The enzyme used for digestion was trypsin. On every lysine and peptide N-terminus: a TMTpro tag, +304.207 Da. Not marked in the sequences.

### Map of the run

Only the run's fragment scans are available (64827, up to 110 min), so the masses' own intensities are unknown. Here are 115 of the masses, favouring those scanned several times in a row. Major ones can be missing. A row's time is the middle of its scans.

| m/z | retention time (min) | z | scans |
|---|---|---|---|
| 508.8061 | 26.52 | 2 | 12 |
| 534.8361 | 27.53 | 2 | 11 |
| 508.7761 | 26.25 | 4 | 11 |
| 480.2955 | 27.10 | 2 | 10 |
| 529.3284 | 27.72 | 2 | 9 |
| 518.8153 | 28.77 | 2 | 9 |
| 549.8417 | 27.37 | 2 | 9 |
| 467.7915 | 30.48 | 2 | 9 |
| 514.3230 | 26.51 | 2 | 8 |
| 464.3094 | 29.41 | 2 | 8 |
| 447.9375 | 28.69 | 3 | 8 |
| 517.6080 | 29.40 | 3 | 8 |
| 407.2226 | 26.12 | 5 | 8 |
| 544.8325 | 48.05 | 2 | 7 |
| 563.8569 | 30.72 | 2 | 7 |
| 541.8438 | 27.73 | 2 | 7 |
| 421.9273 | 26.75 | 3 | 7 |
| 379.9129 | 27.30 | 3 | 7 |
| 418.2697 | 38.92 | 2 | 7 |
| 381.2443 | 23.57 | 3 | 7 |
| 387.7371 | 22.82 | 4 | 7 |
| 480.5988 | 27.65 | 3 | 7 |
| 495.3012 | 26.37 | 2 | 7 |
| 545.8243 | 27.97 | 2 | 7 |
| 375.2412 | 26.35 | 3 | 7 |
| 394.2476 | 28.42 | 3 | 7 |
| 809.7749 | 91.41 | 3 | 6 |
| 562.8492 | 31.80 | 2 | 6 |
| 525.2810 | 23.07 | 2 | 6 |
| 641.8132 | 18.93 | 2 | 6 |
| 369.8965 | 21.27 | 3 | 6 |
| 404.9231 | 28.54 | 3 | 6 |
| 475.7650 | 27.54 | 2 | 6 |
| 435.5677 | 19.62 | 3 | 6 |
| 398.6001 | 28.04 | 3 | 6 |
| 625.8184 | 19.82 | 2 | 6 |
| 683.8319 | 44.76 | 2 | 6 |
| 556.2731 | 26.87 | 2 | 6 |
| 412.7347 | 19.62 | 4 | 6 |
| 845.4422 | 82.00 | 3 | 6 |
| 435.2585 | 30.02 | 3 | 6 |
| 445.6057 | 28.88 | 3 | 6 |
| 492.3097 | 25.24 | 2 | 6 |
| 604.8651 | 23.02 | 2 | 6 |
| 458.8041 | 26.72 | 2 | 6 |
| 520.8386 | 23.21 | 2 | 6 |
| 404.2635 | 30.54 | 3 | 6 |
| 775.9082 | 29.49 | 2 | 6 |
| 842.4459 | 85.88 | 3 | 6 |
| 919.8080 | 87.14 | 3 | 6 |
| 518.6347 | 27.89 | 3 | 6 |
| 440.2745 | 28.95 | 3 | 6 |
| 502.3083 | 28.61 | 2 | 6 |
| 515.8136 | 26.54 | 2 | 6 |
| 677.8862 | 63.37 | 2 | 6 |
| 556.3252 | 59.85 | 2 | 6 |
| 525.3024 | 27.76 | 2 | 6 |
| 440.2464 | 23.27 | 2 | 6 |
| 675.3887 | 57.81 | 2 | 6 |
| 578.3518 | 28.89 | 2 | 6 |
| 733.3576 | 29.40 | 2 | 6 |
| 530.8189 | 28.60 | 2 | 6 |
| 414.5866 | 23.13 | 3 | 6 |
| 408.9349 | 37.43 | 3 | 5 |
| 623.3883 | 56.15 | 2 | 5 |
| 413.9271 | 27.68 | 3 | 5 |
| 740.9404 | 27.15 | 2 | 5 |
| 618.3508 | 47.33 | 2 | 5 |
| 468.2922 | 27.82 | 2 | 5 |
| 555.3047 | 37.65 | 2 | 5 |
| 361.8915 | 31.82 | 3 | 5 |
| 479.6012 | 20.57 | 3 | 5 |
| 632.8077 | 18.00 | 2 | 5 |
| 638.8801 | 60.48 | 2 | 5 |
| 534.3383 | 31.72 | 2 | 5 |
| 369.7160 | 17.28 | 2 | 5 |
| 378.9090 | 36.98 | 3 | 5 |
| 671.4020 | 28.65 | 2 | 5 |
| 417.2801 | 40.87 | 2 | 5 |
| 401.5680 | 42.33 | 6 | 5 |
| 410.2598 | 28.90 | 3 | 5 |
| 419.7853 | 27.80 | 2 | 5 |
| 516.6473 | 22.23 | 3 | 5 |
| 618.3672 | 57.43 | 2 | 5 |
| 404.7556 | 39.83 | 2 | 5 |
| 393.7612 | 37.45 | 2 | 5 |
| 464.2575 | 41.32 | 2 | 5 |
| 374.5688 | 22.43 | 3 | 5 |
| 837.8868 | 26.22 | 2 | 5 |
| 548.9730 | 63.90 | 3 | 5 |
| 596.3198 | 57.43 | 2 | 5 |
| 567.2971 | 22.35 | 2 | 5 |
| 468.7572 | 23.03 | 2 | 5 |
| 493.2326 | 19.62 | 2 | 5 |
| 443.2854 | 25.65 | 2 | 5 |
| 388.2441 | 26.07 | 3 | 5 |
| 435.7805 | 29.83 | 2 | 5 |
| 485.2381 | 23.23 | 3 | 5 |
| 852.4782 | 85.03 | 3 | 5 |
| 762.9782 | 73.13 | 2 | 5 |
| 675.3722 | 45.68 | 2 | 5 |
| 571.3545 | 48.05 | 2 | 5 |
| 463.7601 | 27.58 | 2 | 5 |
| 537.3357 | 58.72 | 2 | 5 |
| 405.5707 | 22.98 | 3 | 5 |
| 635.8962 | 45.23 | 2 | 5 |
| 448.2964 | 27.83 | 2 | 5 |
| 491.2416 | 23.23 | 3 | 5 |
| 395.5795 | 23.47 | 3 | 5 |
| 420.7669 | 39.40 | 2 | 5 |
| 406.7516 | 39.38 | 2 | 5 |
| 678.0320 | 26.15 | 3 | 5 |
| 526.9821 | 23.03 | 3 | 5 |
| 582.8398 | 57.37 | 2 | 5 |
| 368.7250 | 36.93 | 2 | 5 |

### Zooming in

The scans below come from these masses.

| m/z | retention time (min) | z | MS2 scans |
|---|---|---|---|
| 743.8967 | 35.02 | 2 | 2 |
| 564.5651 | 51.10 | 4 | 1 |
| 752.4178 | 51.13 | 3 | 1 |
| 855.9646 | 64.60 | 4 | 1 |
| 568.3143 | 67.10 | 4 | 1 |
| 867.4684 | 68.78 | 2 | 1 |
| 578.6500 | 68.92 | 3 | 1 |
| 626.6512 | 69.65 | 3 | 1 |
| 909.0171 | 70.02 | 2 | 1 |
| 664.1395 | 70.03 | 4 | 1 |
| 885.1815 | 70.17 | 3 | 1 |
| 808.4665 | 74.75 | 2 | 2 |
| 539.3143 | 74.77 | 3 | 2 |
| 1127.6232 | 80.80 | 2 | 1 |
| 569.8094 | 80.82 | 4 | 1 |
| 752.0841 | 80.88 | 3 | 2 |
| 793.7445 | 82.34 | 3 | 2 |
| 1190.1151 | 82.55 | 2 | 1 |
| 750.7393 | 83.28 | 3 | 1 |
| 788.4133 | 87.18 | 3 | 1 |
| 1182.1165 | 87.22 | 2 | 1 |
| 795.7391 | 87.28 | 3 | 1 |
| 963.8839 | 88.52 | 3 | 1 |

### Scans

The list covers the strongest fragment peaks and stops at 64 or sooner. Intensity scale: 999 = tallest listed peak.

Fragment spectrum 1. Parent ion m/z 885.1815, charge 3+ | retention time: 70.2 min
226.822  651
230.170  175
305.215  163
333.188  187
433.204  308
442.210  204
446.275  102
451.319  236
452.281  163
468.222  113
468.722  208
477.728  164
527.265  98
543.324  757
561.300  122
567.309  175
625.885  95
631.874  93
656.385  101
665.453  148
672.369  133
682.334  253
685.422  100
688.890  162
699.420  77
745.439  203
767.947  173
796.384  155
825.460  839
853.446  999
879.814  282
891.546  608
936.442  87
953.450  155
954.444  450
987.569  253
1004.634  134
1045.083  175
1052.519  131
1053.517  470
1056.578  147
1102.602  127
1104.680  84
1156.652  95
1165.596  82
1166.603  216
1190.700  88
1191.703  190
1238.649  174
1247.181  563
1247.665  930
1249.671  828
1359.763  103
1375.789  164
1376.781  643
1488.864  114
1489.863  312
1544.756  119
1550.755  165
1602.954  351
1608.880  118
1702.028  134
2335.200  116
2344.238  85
Proposed peptide: KVEVEGFHDLPETLK (confidence 99%)
Peak annotations: 451.319 is y1 | 665.453 is y3 | 891.546 is y5 | 446.275 is y5^2 | 1004.634 is y6 | 625.885 is b6^2 | 699.420 is b7^2 | 767.947 is b8^2 | 825.460 is b9^2 | 305.215 is cleaved tag
Another precursor seems to contribute: FDDNSAVLINASKEPIGTR/3 at m/z 885.82, with 333.188 is y3 | 543.324 is y5 | 567.309 is b2 | 672.369 is y6 | 682.334 is b3 | 796.384 is b4 | 954.444 is b6 | 1053.517 is b7 | 1166.603 is b8 | 1191.703 is y8 | 1376.781 is y10 | 1489.863 is y11 | 1602.954 is y12

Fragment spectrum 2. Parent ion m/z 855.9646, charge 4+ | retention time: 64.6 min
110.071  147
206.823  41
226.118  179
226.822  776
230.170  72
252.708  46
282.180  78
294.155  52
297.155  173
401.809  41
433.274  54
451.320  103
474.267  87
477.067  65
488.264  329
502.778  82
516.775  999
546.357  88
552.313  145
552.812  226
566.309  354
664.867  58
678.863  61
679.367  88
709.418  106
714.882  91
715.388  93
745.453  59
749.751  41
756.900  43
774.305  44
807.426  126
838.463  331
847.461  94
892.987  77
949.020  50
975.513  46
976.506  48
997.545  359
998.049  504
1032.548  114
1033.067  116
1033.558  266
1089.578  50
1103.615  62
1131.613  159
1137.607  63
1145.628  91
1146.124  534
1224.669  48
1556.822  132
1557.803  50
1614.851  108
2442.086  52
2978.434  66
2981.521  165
Proposed peptide: QIYEHGVPQAPLAVTGETEKTGTMVR (confidence 90%)
Peak annotations: 756.900 is y11^2 | 807.426 is y12^2 | 949.020 is y15^2 | 997.545 is y16^2 | 1033.067 is y17^2 | 1145.628 is y19^2 | 433.274 is b1 | 546.357 is b2 | 709.418 is b3 | 838.463 is b4 | 975.513 is b5 | 488.264 is b5^2 | 1032.548 is b6 | 516.775 is b6^2 | 1131.613 is b7 | 566.309 is b7^2 | 678.863 is b9^2 | 1089.578 is b18-H2O^2 | 1614.851 is b25-H2O^2 | 1103.615 is a7 | 226.118 is internal PQ | 282.180 is internal APL | 294.155 is internal HGV | 297.155 is internal PQA | 110.071 is imm. H | 679.367 is b9^2 13C | 998.049 is y16^2 13C

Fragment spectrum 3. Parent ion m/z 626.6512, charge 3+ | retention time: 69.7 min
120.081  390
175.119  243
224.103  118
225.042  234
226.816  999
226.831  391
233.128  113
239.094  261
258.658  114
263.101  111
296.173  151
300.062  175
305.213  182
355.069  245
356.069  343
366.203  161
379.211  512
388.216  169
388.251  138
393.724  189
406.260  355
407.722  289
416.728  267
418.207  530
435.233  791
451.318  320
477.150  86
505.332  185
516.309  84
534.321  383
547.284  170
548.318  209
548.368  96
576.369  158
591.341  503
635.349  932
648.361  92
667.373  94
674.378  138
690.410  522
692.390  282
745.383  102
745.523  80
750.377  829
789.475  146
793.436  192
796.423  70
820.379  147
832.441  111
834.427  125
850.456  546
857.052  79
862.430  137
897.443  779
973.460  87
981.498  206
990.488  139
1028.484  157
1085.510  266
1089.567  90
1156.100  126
Proposed peptide: TQGTTGMFDSLPYR (confidence 99%)
Peak annotations: 175.119 is y1 | 435.233 is y3 | 548.318 is y4 | 635.349 is y5 | 750.377 is y6 | 897.443 is y7 | 1028.484 is y8 | 1085.510 is y9 | 406.260 is b1 | 534.321 is b2 | 591.341 is b3 | 692.390 is b4 | 793.436 is b5 | 850.456 is b6 | 981.498 is b7 | 418.207 is y3-NH3 | 516.309 is b2-H2O | 674.378 is b4-H2O | 832.441 is b6-H2O | 263.101 is internal FD | 120.081 is imm. F | 305.213 is cleaved tag

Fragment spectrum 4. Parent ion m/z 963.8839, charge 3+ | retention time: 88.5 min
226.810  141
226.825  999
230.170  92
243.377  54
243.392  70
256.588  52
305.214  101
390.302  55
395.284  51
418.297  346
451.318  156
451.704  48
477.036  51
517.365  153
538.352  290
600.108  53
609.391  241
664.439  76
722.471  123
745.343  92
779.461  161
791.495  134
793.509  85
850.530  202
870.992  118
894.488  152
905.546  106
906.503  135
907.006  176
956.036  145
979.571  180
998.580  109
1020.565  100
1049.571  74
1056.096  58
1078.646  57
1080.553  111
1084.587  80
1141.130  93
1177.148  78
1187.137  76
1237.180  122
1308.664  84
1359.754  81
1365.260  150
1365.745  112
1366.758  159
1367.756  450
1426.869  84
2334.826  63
Proposed peptide: IVFDDADLDKAVEGALASK (confidence 99%)
Peak annotations: 451.318 is y1 | 538.352 is y2 | 609.391 is y3 | 722.471 is y4 | 793.509 is y5 | 850.530 is y6 | 979.571 is y7 | 1078.646 is y8 | 791.495 is y10^2 | 905.546 is y12^2 | 998.580 is y14^2 | 1056.096 is y15^2 | 1187.137 is y17^2 | 418.297 is b1 | 517.365 is b2 | 664.439 is b3 | 779.461 is b4 | 894.488 is b5 | 1080.553 is b7 | 1308.664 is b9 | 870.992 is b10^2 | 906.503 is b11^2 | 956.036 is b12^2 | 1020.565 is b13^2 | 1084.587 is b15^2 | 1141.130 is b16^2 | 390.302 is a1 | 305.214 is cleaved tag | 907.006 is b11^2 13C

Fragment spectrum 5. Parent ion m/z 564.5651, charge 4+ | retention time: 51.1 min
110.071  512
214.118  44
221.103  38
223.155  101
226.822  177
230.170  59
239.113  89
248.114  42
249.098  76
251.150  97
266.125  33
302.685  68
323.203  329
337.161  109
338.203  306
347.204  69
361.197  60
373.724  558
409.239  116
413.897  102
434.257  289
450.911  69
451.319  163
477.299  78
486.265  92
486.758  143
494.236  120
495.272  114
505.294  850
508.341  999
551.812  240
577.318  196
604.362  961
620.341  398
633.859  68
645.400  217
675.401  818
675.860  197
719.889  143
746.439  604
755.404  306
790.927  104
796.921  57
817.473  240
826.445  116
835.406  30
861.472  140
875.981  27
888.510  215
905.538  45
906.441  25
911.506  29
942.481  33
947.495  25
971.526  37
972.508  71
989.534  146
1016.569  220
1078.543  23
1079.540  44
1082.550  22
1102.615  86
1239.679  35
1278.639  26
Proposed peptide: EAVAAAAQHIQDTHGK (confidence 99%)
Peak annotations: 451.319 is y1 | 508.341 is y2 | 645.400 is y3 | 323.203 is y3^2 | 373.724 is y4^2 | 861.472 is y5 | 989.534 is y6 | 495.272 is y6^2 | 1102.615 is y7 | 551.812 is y7^2 | 1239.679 is y8 | 620.341 is y8^2 | 413.897 is y8^3 | 719.889 is y10^2 | 790.927 is y12^2 | 826.445 is y13^2 | 875.981 is y14^2 | 911.506 is y15^2 | 434.257 is b1 | 505.294 is b2 | 604.362 is b3 | 675.401 is b4 | 746.439 is b5 | 817.473 is b6 | 888.510 is b7 | 1016.569 is b8 | 577.318 is b9^2 | 633.859 is b10^2 | 755.404 is b12^2 | 971.526 is y6-H2O | 972.508 is y6-NH3 | 486.265 is y6-H2O^2 | 486.758 is y6-NH3^2 | 675.860 is y9-NH3^2 | 796.921 is b13-H2O^2 | 477.299 is a2 | 214.118 is internal AAA | 221.103 is internal TH-H2O | 223.155 is internal HI-CO | 239.113 is internal TH | 251.150 is internal HI | 266.125 is internal QH | 337.161 is internal AQH | 494.236 is internal HIQD | 110.071 is imm. H

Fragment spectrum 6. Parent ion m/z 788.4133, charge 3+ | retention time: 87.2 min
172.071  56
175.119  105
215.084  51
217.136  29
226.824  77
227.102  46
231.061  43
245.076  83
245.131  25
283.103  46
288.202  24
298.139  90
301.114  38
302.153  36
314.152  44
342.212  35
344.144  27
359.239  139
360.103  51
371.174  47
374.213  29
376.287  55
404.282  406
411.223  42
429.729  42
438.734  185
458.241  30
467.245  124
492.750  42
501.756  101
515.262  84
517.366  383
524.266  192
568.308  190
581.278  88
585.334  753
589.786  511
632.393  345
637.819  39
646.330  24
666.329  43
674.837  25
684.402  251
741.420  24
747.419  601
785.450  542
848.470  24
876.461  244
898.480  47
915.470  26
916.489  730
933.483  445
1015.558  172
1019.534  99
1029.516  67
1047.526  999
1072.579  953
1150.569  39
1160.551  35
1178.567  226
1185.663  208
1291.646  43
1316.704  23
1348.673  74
Proposed peptide: VIDDEGNMLGVMTVPEALR (confidence 99%)
Peak annotations: 175.119 is y1 | 288.202 is y2 | 359.239 is y3 | 585.334 is y5 | 684.402 is y6 | 785.450 is y7 | 916.489 is y8 | 1015.558 is y9 | 1072.579 is y10 | 1185.663 is y11 | 1316.704 is y12 | 404.282 is b1 | 517.366 is b2 | 632.393 is b3 | 747.419 is b4 | 876.461 is b5 | 933.483 is b6 | 1047.526 is b7 | 1178.567 is b8 | 1291.646 is b9 | 1348.673 is b10 | 342.212 is y3-NH3 | 568.308 is y5-NH3 | 898.480 is y8-H2O | 915.470 is b6-H2O | 1029.516 is b7-H2O | 1160.551 is b8-H2O | 376.287 is a1 | 848.470 is a5 | 1019.534 is a7 | 1150.569 is a8 | 172.071 is internal GN | 217.136 is internal ML-CO | 227.102 is internal PE | 231.061 is internal DD | 245.076 is internal DE | 245.131 is internal ML | 283.103 is internal EGN-H2O | 298.139 is internal PEA | 301.114 is internal EGN | 302.153 is internal MLG | 344.144 is internal IDD | 360.103 is internal DDE | 411.223 is internal PEAL

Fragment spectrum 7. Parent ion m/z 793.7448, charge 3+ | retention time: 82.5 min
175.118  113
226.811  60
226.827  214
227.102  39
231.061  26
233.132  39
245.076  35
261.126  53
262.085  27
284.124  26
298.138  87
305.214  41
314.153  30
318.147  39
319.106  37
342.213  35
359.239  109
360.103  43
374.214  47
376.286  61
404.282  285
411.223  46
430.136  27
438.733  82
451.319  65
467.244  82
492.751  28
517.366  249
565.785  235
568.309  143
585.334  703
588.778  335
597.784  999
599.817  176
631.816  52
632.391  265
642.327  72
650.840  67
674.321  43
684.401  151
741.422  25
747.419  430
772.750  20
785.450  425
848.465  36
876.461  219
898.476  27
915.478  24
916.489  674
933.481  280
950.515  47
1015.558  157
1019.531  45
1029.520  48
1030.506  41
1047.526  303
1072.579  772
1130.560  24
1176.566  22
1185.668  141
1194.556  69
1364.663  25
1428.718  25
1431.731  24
Against scan 6, the neutral mass is about 15.99 Da heavier. The peaks in common include scan 6's y3, y5, y6, y7, y8, y9, y10 and y11. Shifted by that mass: that scan's b8 to 1194.556, b10 to 1364.663.
Proposed peptide: VIDDEGNM[+15.9949]LGVMTVPEALR (confidence 99%)
Peak annotations: 175.118 is y1 | 359.239 is y3 | 585.334 is y5 | 684.401 is y6 | 785.450 is y7 | 916.489 is y8 | 1015.558 is y9 | 1072.579 is y10 | 1185.668 is y11 | 404.282 is b1 | 517.366 is b2 | 632.391 is b3 | 747.419 is b4 | 876.461 is b5 | 933.481 is b6 | 1047.526 is b7 | 1194.556 is b8 | 1364.663 is b10 | 342.213 is y3-NH3 | 568.309 is y5-NH3 | 898.476 is y8-H2O | 1428.718 is y13-H2O | 915.478 is b6-H2O | 1029.520 is b7-H2O | 1030.506 is b7-NH3 | 1130.560 is b8-CH4SO | 376.286 is a1 | 848.465 is a5 | 1019.531 is a7 | 227.102 is internal PE | 231.061 is internal DD | 233.132 is internal M[+15.9949]L-CO | 245.076 is internal DE | 261.126 is internal M[+15.9949]L | 262.085 is internal NM[+15.9949] | 298.138 is internal PEA | 318.147 is internal M[+15.9949]LG | 319.106 is internal GNM[+15.9949] | 360.103 is internal DDE | 411.223 is internal PEAL | 305.214 is cleaved tag

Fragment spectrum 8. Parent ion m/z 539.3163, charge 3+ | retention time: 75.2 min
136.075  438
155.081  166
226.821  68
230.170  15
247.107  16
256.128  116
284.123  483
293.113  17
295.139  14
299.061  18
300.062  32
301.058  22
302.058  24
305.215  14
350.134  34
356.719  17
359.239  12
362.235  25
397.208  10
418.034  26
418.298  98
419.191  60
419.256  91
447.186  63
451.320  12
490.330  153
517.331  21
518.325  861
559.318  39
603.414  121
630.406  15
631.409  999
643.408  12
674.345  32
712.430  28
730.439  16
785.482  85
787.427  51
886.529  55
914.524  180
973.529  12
Proposed peptide: LPQSVLDAEIAR (confidence 90%)
Peak annotations: 359.239 is y3 | 559.318 is y5 | 674.345 is y6 | 787.427 is y7 | 973.529 is y9 | 418.298 is b1 | 643.408 is b3 | 730.439 is b4 | 712.430 is b4-H2O | 305.215 is cleaved tag

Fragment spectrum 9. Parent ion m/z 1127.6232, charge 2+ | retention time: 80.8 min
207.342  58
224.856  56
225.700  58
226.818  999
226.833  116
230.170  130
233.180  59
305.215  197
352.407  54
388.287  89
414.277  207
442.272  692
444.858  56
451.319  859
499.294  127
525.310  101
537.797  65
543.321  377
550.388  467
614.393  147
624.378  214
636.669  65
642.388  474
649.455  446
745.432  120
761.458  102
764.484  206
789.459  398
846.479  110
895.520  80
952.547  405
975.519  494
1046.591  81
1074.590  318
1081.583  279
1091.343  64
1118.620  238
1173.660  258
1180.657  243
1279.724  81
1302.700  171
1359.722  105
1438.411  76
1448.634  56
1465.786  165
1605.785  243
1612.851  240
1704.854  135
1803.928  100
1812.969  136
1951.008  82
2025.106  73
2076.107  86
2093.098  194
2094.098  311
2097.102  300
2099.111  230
Proposed peptide: HTVFGEVVEGMDVVK (confidence 99%)
Peak annotations: 451.319 is y1 | 550.388 is y2 | 649.455 is y3 | 764.484 is y4 | 895.520 is y5 | 952.547 is y6 | 1081.583 is y7 | 1180.657 is y8 | 1279.724 is y9 | 1465.786 is y11 | 1612.851 is y12 | 1812.969 is y14 | 442.272 is b1 | 543.321 is b2 | 642.388 is b3 | 789.459 is b4 | 846.479 is b5 | 975.519 is b6 | 1074.590 is b7 | 537.797 is b7^2 | 1173.660 is b8 | 1302.700 is b9 | 1359.722 is b10 | 1605.785 is b12 | 1704.854 is b13 | 1803.928 is b14 | 525.310 is b2-H2O | 624.378 is b3-H2O | 414.277 is a1 | 614.393 is a3 | 761.458 is a4 | 1046.591 is a7 | 1118.620 is p-H2O^2 | 305.215 is cleaved tag

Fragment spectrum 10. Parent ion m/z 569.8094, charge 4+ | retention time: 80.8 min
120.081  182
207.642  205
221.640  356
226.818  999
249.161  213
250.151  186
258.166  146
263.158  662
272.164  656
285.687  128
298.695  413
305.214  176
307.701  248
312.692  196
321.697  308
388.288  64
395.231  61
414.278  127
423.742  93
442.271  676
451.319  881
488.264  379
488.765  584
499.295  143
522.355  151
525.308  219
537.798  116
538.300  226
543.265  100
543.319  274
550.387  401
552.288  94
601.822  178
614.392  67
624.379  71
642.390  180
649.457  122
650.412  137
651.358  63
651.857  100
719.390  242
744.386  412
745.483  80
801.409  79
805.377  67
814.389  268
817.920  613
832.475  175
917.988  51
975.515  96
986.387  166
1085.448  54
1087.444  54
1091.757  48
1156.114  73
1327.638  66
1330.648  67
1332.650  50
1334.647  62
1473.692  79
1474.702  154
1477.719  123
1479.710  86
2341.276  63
Relative to scan 9, this peptide measures about 21.98 Da heavier. Recurring here: scan 9's b1, b2, b3, b6, b7^2, y1, y2 and y3.
Proposed peptide: HTVFGEVVEGMDVVK + a sodium ion in place of a proton (+21.982 Da) (site open) (confidence 90%)
Peak annotations: 451.319 is y1 | 550.387 is y2 | 649.457 is y3 | 552.288 is y7^2 | 601.822 is y8^2 | 651.358 is y9^2 | 744.386 is y11^2 | 817.920 is y12^2 | 917.988 is y14^2 | 442.271 is b1 | 221.640 is b1^2 | 543.319 is b2 | 272.164 is b2^2 | 642.390 is b3 | 321.697 is b3^2 | 395.231 is b4^2 | 423.742 is b5^2 | 975.515 is b6 | 488.264 is b6^2 | 537.798 is b7^2 | 651.857 is b9^2 | 814.389 is b12^2 | 525.308 is b2-H2O | 263.158 is b2-H2O^2 | 624.379 is b3-H2O | 312.692 is b3-H2O^2 | 805.377 is b12-H2O^2 | 414.278 is a1 | 614.392 is a3 | 120.081 is imm. F | 305.214 is cleaved tag

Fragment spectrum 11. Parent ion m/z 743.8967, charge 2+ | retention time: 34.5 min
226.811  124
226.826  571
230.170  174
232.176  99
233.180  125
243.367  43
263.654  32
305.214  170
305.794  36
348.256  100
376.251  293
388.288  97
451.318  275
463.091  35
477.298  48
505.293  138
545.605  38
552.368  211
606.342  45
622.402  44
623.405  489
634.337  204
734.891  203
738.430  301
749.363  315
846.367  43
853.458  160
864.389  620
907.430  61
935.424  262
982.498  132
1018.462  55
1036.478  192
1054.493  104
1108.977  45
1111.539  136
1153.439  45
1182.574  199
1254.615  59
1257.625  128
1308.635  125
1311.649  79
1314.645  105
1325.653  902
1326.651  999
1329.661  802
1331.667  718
Proposed peptide: AEEDDATK (confidence 99%)
Peak annotations: 451.318 is y1 | 552.368 is y2 | 623.405 is y3 | 738.430 is y4 | 853.458 is y5 | 982.498 is y6 | 1111.539 is y7 | 376.251 is b1 | 505.293 is b2 | 634.337 is b3 | 749.363 is b4 | 864.389 is b5 | 935.424 is b6 | 1036.478 is b7 | 1018.462 is b7-H2O | 348.256 is a1 | 477.298 is a2 | 606.342 is a3 | 907.430 is a6 | 734.891 is p-H2O^2 | 305.214 is cleaved tag

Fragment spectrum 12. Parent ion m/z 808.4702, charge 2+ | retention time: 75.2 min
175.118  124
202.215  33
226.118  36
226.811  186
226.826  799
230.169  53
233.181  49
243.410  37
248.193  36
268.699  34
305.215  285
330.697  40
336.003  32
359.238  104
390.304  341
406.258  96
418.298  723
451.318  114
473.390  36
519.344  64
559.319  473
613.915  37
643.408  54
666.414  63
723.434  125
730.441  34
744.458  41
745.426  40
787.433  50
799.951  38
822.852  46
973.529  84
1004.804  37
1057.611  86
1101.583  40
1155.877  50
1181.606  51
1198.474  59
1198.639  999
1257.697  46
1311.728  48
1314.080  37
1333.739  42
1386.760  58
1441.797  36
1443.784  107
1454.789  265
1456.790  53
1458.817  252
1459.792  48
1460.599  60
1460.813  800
The same neutral mass as scan 8, in a different charge state and at about the same time. Shared peaks include that scan's b1, b3, b4, y3, y5, y7 and y9.
Proposed peptide: LPQSVLDAEIAR (confidence 99%)
Peak annotations: 175.118 is y1 | 359.238 is y3 | 559.319 is y5 | 787.433 is y7 | 973.529 is y9 | 1101.583 is y10 | 1198.639 is y11 | 418.298 is b1 | 643.408 is b3 | 730.441 is b4 | 1057.611 is b7 | 1257.697 is b9 | 1181.606 is y11-NH3 | 390.304 is a1 | 799.951 is p-NH3^2 | 226.118 is internal PQ | 305.215 is cleaved tag

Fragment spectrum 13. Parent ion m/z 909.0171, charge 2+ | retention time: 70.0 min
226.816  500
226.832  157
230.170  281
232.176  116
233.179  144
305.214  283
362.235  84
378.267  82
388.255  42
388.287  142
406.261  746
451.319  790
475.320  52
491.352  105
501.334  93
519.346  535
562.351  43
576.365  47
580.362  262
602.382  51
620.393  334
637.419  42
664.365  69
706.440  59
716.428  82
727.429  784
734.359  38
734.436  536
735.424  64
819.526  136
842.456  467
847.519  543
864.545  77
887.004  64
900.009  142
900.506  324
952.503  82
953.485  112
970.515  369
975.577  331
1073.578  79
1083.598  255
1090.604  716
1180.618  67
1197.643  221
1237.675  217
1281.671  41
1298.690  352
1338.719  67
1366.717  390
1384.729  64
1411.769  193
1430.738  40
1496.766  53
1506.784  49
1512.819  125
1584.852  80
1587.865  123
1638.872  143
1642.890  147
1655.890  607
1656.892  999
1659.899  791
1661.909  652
Proposed peptide: TITNLQDFEK (confidence 99%)
Peak annotations: 451.319 is y1 | 580.362 is y2 | 727.429 is y3 | 842.456 is y4 | 970.515 is y5 | 1083.598 is y6 | 1197.643 is y7 | 1298.690 is y8 | 1411.769 is y9 | 406.261 is b1 | 519.346 is b2 | 620.393 is b3 | 734.436 is b4 | 847.519 is b5 | 975.577 is b6 | 1090.604 is b7 | 1237.675 is b8 | 1366.717 is b9 | 562.351 is y2-H2O | 952.503 is y5-H2O | 953.485 is y5-NH3 | 1180.618 is y7-NH3 | 1281.671 is y8-NH3 | 501.334 is b2-H2O | 602.382 is b3-H2O | 716.428 is b4-H2O | 1073.578 is b7-NH3 | 378.267 is a1 | 491.352 is a2 | 706.440 is a4 | 819.526 is a5 | 1338.719 is a9 | 900.009 is p-H2O^2 | 900.506 is p-NH3^2 | 305.214 is cleaved tag

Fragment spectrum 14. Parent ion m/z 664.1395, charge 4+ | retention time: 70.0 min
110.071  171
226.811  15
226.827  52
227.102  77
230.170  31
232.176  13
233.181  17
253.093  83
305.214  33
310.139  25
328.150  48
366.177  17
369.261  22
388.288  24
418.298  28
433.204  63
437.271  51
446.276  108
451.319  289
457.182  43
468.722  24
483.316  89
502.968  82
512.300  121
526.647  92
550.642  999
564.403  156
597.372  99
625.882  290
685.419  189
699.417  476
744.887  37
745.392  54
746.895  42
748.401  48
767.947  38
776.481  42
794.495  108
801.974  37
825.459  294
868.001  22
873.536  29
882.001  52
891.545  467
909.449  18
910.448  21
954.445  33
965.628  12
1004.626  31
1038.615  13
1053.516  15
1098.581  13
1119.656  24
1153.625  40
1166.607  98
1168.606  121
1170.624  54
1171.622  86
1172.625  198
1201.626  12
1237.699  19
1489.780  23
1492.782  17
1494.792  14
Same neutral mass as scan 1, in a different charge state and at about the same time. Shared peaks include scan 1's b6^2, b7^2, b8^2, b9^2, y1, y5, y5^2 and y6.
Proposed peptide: KVEVEGFHDLPETLK (confidence 99%)
Peak annotations: 451.319 is y1 | 564.403 is y2 | 794.495 is y4 | 891.545 is y5 | 446.276 is y5^2 | 1004.626 is y6 | 1119.656 is y7 | 369.261 is b1^2 | 965.628 is b3 | 483.316 is b3^2 | 597.372 is b5^2 | 625.882 is b6^2 | 699.417 is b7^2 | 767.947 is b8^2 | 512.300 is b8^3 | 825.459 is b9^2 | 550.642 is b9^3 | 882.001 is b10^2 | 776.481 is y4-H2O | 873.536 is y5-H2O | 437.271 is y5-H2O^2 | 227.102 is internal PE | 253.093 is internal HD | 310.139 is internal PET-H2O | 328.150 is internal PET | 366.177 is internal HDL | 433.204 is internal VEGF | 457.182 is internal GFHD | 110.071 is imm. H | 305.214 is cleaved tag

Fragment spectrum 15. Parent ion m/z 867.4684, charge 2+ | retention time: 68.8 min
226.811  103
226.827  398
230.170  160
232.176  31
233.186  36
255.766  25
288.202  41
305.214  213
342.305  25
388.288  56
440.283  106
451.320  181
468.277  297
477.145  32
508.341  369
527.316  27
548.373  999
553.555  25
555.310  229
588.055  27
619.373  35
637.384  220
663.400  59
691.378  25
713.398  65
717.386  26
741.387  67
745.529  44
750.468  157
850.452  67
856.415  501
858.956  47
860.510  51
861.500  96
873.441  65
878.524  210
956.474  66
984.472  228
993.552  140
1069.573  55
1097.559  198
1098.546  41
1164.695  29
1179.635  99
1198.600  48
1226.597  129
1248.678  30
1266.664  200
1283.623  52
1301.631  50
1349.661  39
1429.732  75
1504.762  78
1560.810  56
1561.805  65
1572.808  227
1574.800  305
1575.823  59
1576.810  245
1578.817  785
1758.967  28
Proposed peptide: YSWDQLEGK (confidence 99%)
Peak annotations: 451.320 is y1 | 508.341 is y2 | 637.384 is y3 | 750.468 is y4 | 878.524 is y5 | 993.552 is y6 | 1179.635 is y7 | 1266.664 is y8 | 468.277 is b1 | 555.310 is b2 | 741.387 is b3 | 856.415 is b4 | 984.472 is b5 | 1097.559 is b6 | 1226.597 is b7 | 1283.623 is b8 | 619.373 is y3-H2O | 860.510 is y5-H2O | 861.500 is y5-NH3 | 440.283 is a1 | 527.316 is a2 | 713.398 is a3 | 956.474 is a5 | 1198.600 is a7 | 858.956 is p-NH3^2 | 305.214 is cleaved tag

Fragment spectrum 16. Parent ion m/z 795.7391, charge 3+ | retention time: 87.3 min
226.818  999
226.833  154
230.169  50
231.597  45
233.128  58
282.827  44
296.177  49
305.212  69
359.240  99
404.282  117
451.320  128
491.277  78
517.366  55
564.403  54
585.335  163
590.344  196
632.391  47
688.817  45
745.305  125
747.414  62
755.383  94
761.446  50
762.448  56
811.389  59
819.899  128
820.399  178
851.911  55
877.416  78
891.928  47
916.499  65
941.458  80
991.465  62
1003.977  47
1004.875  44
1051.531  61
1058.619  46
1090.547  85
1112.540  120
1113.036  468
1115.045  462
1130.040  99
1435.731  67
Proposed peptide: VIDDEGNMLGVMTVPEALR with a sodium ion in place of a proton (+21.982 Da); the site is not settled (confidence 40%); something else (confidence 60%)
Peak annotations: 359.240 is y3 | 585.335 is y5 | 916.499 is y8 | 819.899 is y15^2 | 877.416 is y16^2 | 991.465 is y18^2 | 404.282 is b1 | 517.366 is b2 | 632.391 is b3 | 747.414 is b4 | 811.389 is y15-NH3^2 | 305.212 is cleaved tag | 820.399 is y15^2 13C

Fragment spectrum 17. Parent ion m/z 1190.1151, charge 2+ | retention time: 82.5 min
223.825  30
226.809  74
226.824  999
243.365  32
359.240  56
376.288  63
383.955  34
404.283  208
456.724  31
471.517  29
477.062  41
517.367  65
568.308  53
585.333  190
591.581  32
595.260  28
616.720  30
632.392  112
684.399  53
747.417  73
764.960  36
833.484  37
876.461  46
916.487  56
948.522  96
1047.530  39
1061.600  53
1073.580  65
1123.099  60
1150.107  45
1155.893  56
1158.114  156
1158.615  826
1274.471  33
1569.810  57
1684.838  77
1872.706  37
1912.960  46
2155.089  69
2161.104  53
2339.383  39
Same neutral mass as scan 7, in a different charge state and at about the same time. The peaks in common include scan 7's b3, b4, b5, b7, y3, y5, y6 and y8.
Proposed peptide: VIDDEGNM[+15.9949]LGVMTVPEALR (confidence 98%)
Peak annotations: 359.240 is y3 | 585.333 is y5 | 684.399 is y6 | 916.487 is y8 | 404.283 is b1 | 517.367 is b2 | 632.392 is b3 | 747.417 is b4 | 876.461 is b5 | 1047.530 is b7 | 568.308 is y5-NH3 | 376.288 is a1 | 1158.114 is p-CH4SO^2

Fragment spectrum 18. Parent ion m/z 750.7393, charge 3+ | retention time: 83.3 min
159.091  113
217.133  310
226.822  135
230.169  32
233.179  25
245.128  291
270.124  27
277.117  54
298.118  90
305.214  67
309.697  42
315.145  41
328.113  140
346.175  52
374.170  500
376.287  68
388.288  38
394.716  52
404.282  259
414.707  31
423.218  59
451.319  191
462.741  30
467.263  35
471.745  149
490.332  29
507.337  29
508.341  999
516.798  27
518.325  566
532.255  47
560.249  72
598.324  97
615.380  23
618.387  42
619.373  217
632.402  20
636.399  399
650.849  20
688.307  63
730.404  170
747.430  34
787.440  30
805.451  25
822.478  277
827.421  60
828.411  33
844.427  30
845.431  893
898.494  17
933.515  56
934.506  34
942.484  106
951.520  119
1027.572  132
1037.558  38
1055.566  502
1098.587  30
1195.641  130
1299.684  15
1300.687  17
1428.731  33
Proposed peptide: VNPDDPLPFEWQGK (confidence 99%)
Peak annotations: 451.319 is y1 | 508.341 is y2 | 636.399 is y3 | 822.478 is y4 | 951.520 is y5 | 1098.587 is y6 | 1195.641 is y7 | 598.324 is y7^2 | 404.282 is b1 | 518.325 is b2 | 615.380 is b3 | 730.404 is b4 | 845.431 is b5 | 942.484 is b6 | 1055.566 is b7 | 1299.684 is b9 | 1428.731 is b10 | 618.387 is y3-H2O | 619.373 is y3-NH3 | 805.451 is y4-NH3 | 933.515 is y5-H2O | 467.263 is y5-H2O^2 | 827.421 is b5-H2O | 828.411 is b5-NH3 | 1037.558 is b7-H2O | 376.287 is a1 | 490.332 is a2 | 1027.572 is a7 | 217.133 is internal PF-CO | 245.128 is internal PF | 277.117 is internal FE | 315.145 is internal WQ | 328.113 is internal PDD | 374.170 is internal PFE | 560.249 is internal PFEW | 688.307 is internal PFEWQ | 159.091 is imm. W | 305.214 is cleaved tag | 1300.687 is b9 13C

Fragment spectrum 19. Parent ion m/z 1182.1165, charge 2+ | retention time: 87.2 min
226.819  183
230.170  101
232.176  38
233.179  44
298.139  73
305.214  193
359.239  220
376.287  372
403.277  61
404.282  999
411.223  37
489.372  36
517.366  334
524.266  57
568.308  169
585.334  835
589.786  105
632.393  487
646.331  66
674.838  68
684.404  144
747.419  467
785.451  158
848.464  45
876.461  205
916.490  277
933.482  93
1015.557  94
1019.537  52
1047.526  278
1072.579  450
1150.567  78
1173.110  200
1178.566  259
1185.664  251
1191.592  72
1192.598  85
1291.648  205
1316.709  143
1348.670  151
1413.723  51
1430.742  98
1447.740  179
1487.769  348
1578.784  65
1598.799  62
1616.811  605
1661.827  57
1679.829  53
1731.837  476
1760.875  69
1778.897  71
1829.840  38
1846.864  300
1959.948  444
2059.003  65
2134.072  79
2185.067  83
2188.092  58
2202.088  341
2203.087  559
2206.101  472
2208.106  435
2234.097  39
Same neutral mass as scan 6, in a different charge state and at about the same time. Recurring here: scan 6's y5, y6, y7, y8, y9, y10, y11 and y12.
Proposed peptide: VIDDEGNMLGVMTVPEALR (confidence 99%)
Peak annotations: 359.239 is y3 | 585.334 is y5 | 684.404 is y6 | 785.451 is y7 | 916.490 is y8 | 1015.557 is y9 | 1072.579 is y10 | 1185.664 is y11 | 1316.709 is y12 | 1430.742 is y13 | 1487.769 is y14 | 1616.811 is y15 | 1731.837 is y16 | 1846.864 is y17 | 1959.948 is y18 | 404.282 is b1 | 517.366 is b2 | 632.393 is b3 | 747.419 is b4 | 876.461 is b5 | 933.482 is b6 | 1047.526 is b7 | 1178.566 is b8 | 1291.648 is b9 | 1348.670 is b10 | 1447.740 is b11 | 1578.784 is b12 | 1679.829 is b13 | 1778.897 is b14 | 568.308 is y5-NH3 | 1413.723 is y13-NH3 | 1598.799 is y15-H2O | 1829.840 is y17-NH3 | 1661.827 is b13-H2O | 1760.875 is b14-H2O | 2059.003 is b17-NH3 | 376.287 is a1 | 489.372 is a2 | 848.464 is a5 | 1019.537 is a7 | 1150.567 is a8 | 1173.110 is p-H2O^2 | 298.139 is internal PEA | 411.223 is internal PEAL | 305.214 is cleaved tag

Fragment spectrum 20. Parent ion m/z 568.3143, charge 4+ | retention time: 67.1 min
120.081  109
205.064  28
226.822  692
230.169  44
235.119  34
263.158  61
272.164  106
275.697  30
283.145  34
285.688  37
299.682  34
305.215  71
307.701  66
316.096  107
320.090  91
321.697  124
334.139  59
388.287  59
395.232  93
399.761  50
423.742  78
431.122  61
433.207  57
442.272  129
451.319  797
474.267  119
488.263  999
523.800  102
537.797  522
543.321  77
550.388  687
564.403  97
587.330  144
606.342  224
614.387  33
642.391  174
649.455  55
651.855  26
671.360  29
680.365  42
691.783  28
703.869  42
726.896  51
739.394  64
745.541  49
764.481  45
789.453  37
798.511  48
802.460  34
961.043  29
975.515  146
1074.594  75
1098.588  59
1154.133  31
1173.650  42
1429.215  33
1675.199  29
Against scan 9, the neutral mass is about 16.00 Da heavier. Shared peaks include that scan's b6, b7, b7^2, b8, y1, y2, y3 and y4.
Proposed peptide: HTVFGEVVEGM[+15.9949]DVVK (confidence 99%)
Peak annotations: 451.319 is y1 | 550.388 is y2 | 275.697 is y2^2 | 649.455 is y3 | 764.481 is y4 | 442.272 is b1 | 543.321 is b2 | 272.164 is b2^2 | 642.391 is b3 | 321.697 is b3^2 | 789.453 is b4 | 395.232 is b4^2 | 423.742 is b5^2 | 975.515 is b6 | 488.263 is b6^2 | 1074.594 is b7 | 537.797 is b7^2 | 1173.650 is b8 | 587.330 is b8^2 | 651.855 is b9^2 | 680.365 is b10^2 | 263.158 is b2-H2O^2 | 671.360 is b10-H2O^2 | 614.387 is a3 | 205.064 is internal GM[+15.9949] | 320.090 is internal GM[+15.9949]D | 334.139 is internal FGE | 433.207 is internal VFGE | 120.081 is imm. F | 305.215 is cleaved tag

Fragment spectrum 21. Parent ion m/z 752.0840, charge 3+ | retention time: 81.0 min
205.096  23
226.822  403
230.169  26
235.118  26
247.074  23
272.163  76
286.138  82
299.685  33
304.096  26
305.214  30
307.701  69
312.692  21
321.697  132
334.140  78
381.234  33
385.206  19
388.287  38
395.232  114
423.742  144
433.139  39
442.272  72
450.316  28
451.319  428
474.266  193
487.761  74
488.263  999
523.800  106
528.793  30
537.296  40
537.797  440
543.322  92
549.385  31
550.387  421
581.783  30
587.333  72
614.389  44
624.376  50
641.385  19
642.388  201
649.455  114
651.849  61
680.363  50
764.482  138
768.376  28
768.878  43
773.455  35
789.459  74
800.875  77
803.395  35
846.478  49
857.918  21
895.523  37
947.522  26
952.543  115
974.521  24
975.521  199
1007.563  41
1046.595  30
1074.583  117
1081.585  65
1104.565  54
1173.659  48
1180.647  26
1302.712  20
Same neutral mass as scan 9, at another charge and at about the same time. Recurring here: that scan's y1, y2, y3, y4, y5, y6, y7 and y8.
Proposed peptide: HTVFGEVVEGMDVVK (confidence 99%)
Peak annotations: 451.319 is y1 | 550.387 is y2 | 649.455 is y3 | 764.482 is y4 | 895.523 is y5 | 952.543 is y6 | 1081.585 is y7 | 1180.647 is y8 | 442.272 is b1 | 543.322 is b2 | 272.163 is b2^2 | 642.388 is b3 | 321.697 is b3^2 | 789.459 is b4 | 395.232 is b4^2 | 846.478 is b5 | 423.742 is b5^2 | 975.521 is b6 | 488.263 is b6^2 | 1074.583 is b7 | 537.797 is b7^2 | 1173.659 is b8 | 587.333 is b8^2 | 651.849 is b9^2 | 680.363 is b10^2 | 803.395 is b12^2 | 624.376 is b3-H2O | 312.692 is b3-H2O^2 | 528.793 is b7-H2O^2 | 614.389 is a3 | 947.522 is a6 | 1046.595 is a7 | 205.096 is internal FG | 247.074 is internal MD | 286.138 is internal GEV | 304.096 is internal GMD | 334.140 is internal FGE | 385.206 is internal GEVV | 433.139 is internal EGMD | 305.214 is cleaved tag

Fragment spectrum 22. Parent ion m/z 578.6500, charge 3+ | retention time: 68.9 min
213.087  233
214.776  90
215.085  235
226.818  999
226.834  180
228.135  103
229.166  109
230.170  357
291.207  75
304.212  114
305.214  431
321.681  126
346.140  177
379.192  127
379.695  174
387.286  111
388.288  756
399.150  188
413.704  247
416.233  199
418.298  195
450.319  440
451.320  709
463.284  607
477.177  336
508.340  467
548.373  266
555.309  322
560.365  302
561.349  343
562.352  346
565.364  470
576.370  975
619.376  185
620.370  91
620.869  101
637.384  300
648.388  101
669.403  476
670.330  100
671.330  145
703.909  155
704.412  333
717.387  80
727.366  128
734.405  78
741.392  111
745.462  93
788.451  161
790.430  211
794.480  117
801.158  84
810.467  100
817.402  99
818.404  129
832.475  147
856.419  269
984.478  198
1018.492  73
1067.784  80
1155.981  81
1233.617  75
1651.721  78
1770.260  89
Same neutral mass as scan 15, at another charge and at about the same time. The peaks in common include scan 15's b2, b3, b4, b5, y1, y2 and y3.
Proposed peptide: YSWDQLEGK (confidence 99%)
Peak annotations: 451.320 is y1 | 508.340 is y2 | 637.384 is y3 | 555.309 is b2 | 741.392 is b3 | 856.419 is b4 | 984.478 is b5 | 619.376 is y3-H2O | 305.214 is cleaved tag

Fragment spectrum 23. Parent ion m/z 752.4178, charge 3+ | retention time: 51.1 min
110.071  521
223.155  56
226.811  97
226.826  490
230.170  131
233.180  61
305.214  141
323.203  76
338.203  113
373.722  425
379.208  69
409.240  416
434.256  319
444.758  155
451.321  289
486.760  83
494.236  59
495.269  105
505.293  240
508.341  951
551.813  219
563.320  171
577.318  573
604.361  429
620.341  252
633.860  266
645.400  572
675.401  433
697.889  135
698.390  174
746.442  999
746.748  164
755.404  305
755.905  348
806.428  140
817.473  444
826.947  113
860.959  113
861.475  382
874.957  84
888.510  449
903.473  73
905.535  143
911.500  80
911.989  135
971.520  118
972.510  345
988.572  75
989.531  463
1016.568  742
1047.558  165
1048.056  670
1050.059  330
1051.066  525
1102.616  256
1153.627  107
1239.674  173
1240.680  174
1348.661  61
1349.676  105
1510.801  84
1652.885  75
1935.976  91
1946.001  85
The same neutral mass as scan 5, at another charge and at about the same time. Recurring here: scan 5's y5, y6, y6^2, y7, y7^2, y8, y8^2 and y15^2.
Proposed peptide: EAVAAAAQHIQDTHGK (confidence 99%)
Peak annotations: 451.321 is y1 | 508.341 is y2 | 645.400 is y3 | 323.203 is y3^2 | 861.475 is y5 | 989.531 is y6 | 495.269 is y6^2 | 1102.616 is y7 | 551.813 is y7^2 | 1239.674 is y8 | 620.341 is y8^2 | 911.500 is y15^2 | 434.256 is b1 | 505.293 is b2 | 604.361 is b3 | 675.401 is b4 | 746.442 is b5 | 817.473 is b6 | 888.510 is b7 | 1016.568 is b8 | 1153.627 is b9 | 577.318 is b9^2 | 633.860 is b10^2 | 697.889 is b11^2 | 755.404 is b12^2 | 971.520 is y6-H2O | 972.510 is y6-NH3 | 486.760 is y6-NH3^2 | 988.572 is a8 | 746.748 is p-NH3^3 | 379.208 is internal QHI | 494.236 is internal HIQD | 110.071 is imm. H | 305.214 is cleaved tag | 698.390 is b11^2 13C | 755.905 is b12^2 13C | 1240.680 is y8 13C

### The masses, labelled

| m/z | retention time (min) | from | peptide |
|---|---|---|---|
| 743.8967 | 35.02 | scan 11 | AEEDDATK |
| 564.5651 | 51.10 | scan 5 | EAVAAAAQHIQDTHGK |
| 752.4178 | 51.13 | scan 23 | EAVAAAAQHIQDTHGK |
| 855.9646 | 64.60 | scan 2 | QIYEHGVPQAPLAVTGETEKTGTMVR |
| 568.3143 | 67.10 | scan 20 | HTVFGEVVEGM[+15.9949]DVVK |
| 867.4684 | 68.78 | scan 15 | YSWDQLEGK |
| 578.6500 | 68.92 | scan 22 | YSWDQLEGK |
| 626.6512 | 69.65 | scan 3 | TQGTTGMFDSLPYR |
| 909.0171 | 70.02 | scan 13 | TITNLQDFEK |
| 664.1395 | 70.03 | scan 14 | KVEVEGFHDLPETLK |
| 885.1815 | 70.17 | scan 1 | KVEVEGFHDLPETLK |
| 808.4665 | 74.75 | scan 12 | LPQSVLDAEIAR |
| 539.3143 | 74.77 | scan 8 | LPQSVLDAEIAR |
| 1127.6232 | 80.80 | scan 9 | HTVFGEVVEGMDVVK |
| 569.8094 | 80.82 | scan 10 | HTVFGEVVEGMDVVK plus a sodium ion in place of a proton (+21.982 Da), site not determined |
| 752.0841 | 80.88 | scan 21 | HTVFGEVVEGMDVVK |
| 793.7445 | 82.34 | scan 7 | VIDDEGNM[+15.9949]LGVMTVPEALR |
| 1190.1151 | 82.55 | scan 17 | VIDDEGNM[+15.9949]LGVMTVPEALR |
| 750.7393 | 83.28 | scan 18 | VNPDDPLPFEWQGK |
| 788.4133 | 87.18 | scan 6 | VIDDEGNMLGVMTVPEALR |
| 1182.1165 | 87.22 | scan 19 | VIDDEGNMLGVMTVPEALR |
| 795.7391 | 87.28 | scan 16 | VIDDEGNMLGVMTVPEALR with a sodium ion in place of a proton (+21.982 Da) (unlocalised) (only a guess) |
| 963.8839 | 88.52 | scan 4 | IVFDDADLDKAVEGALASK |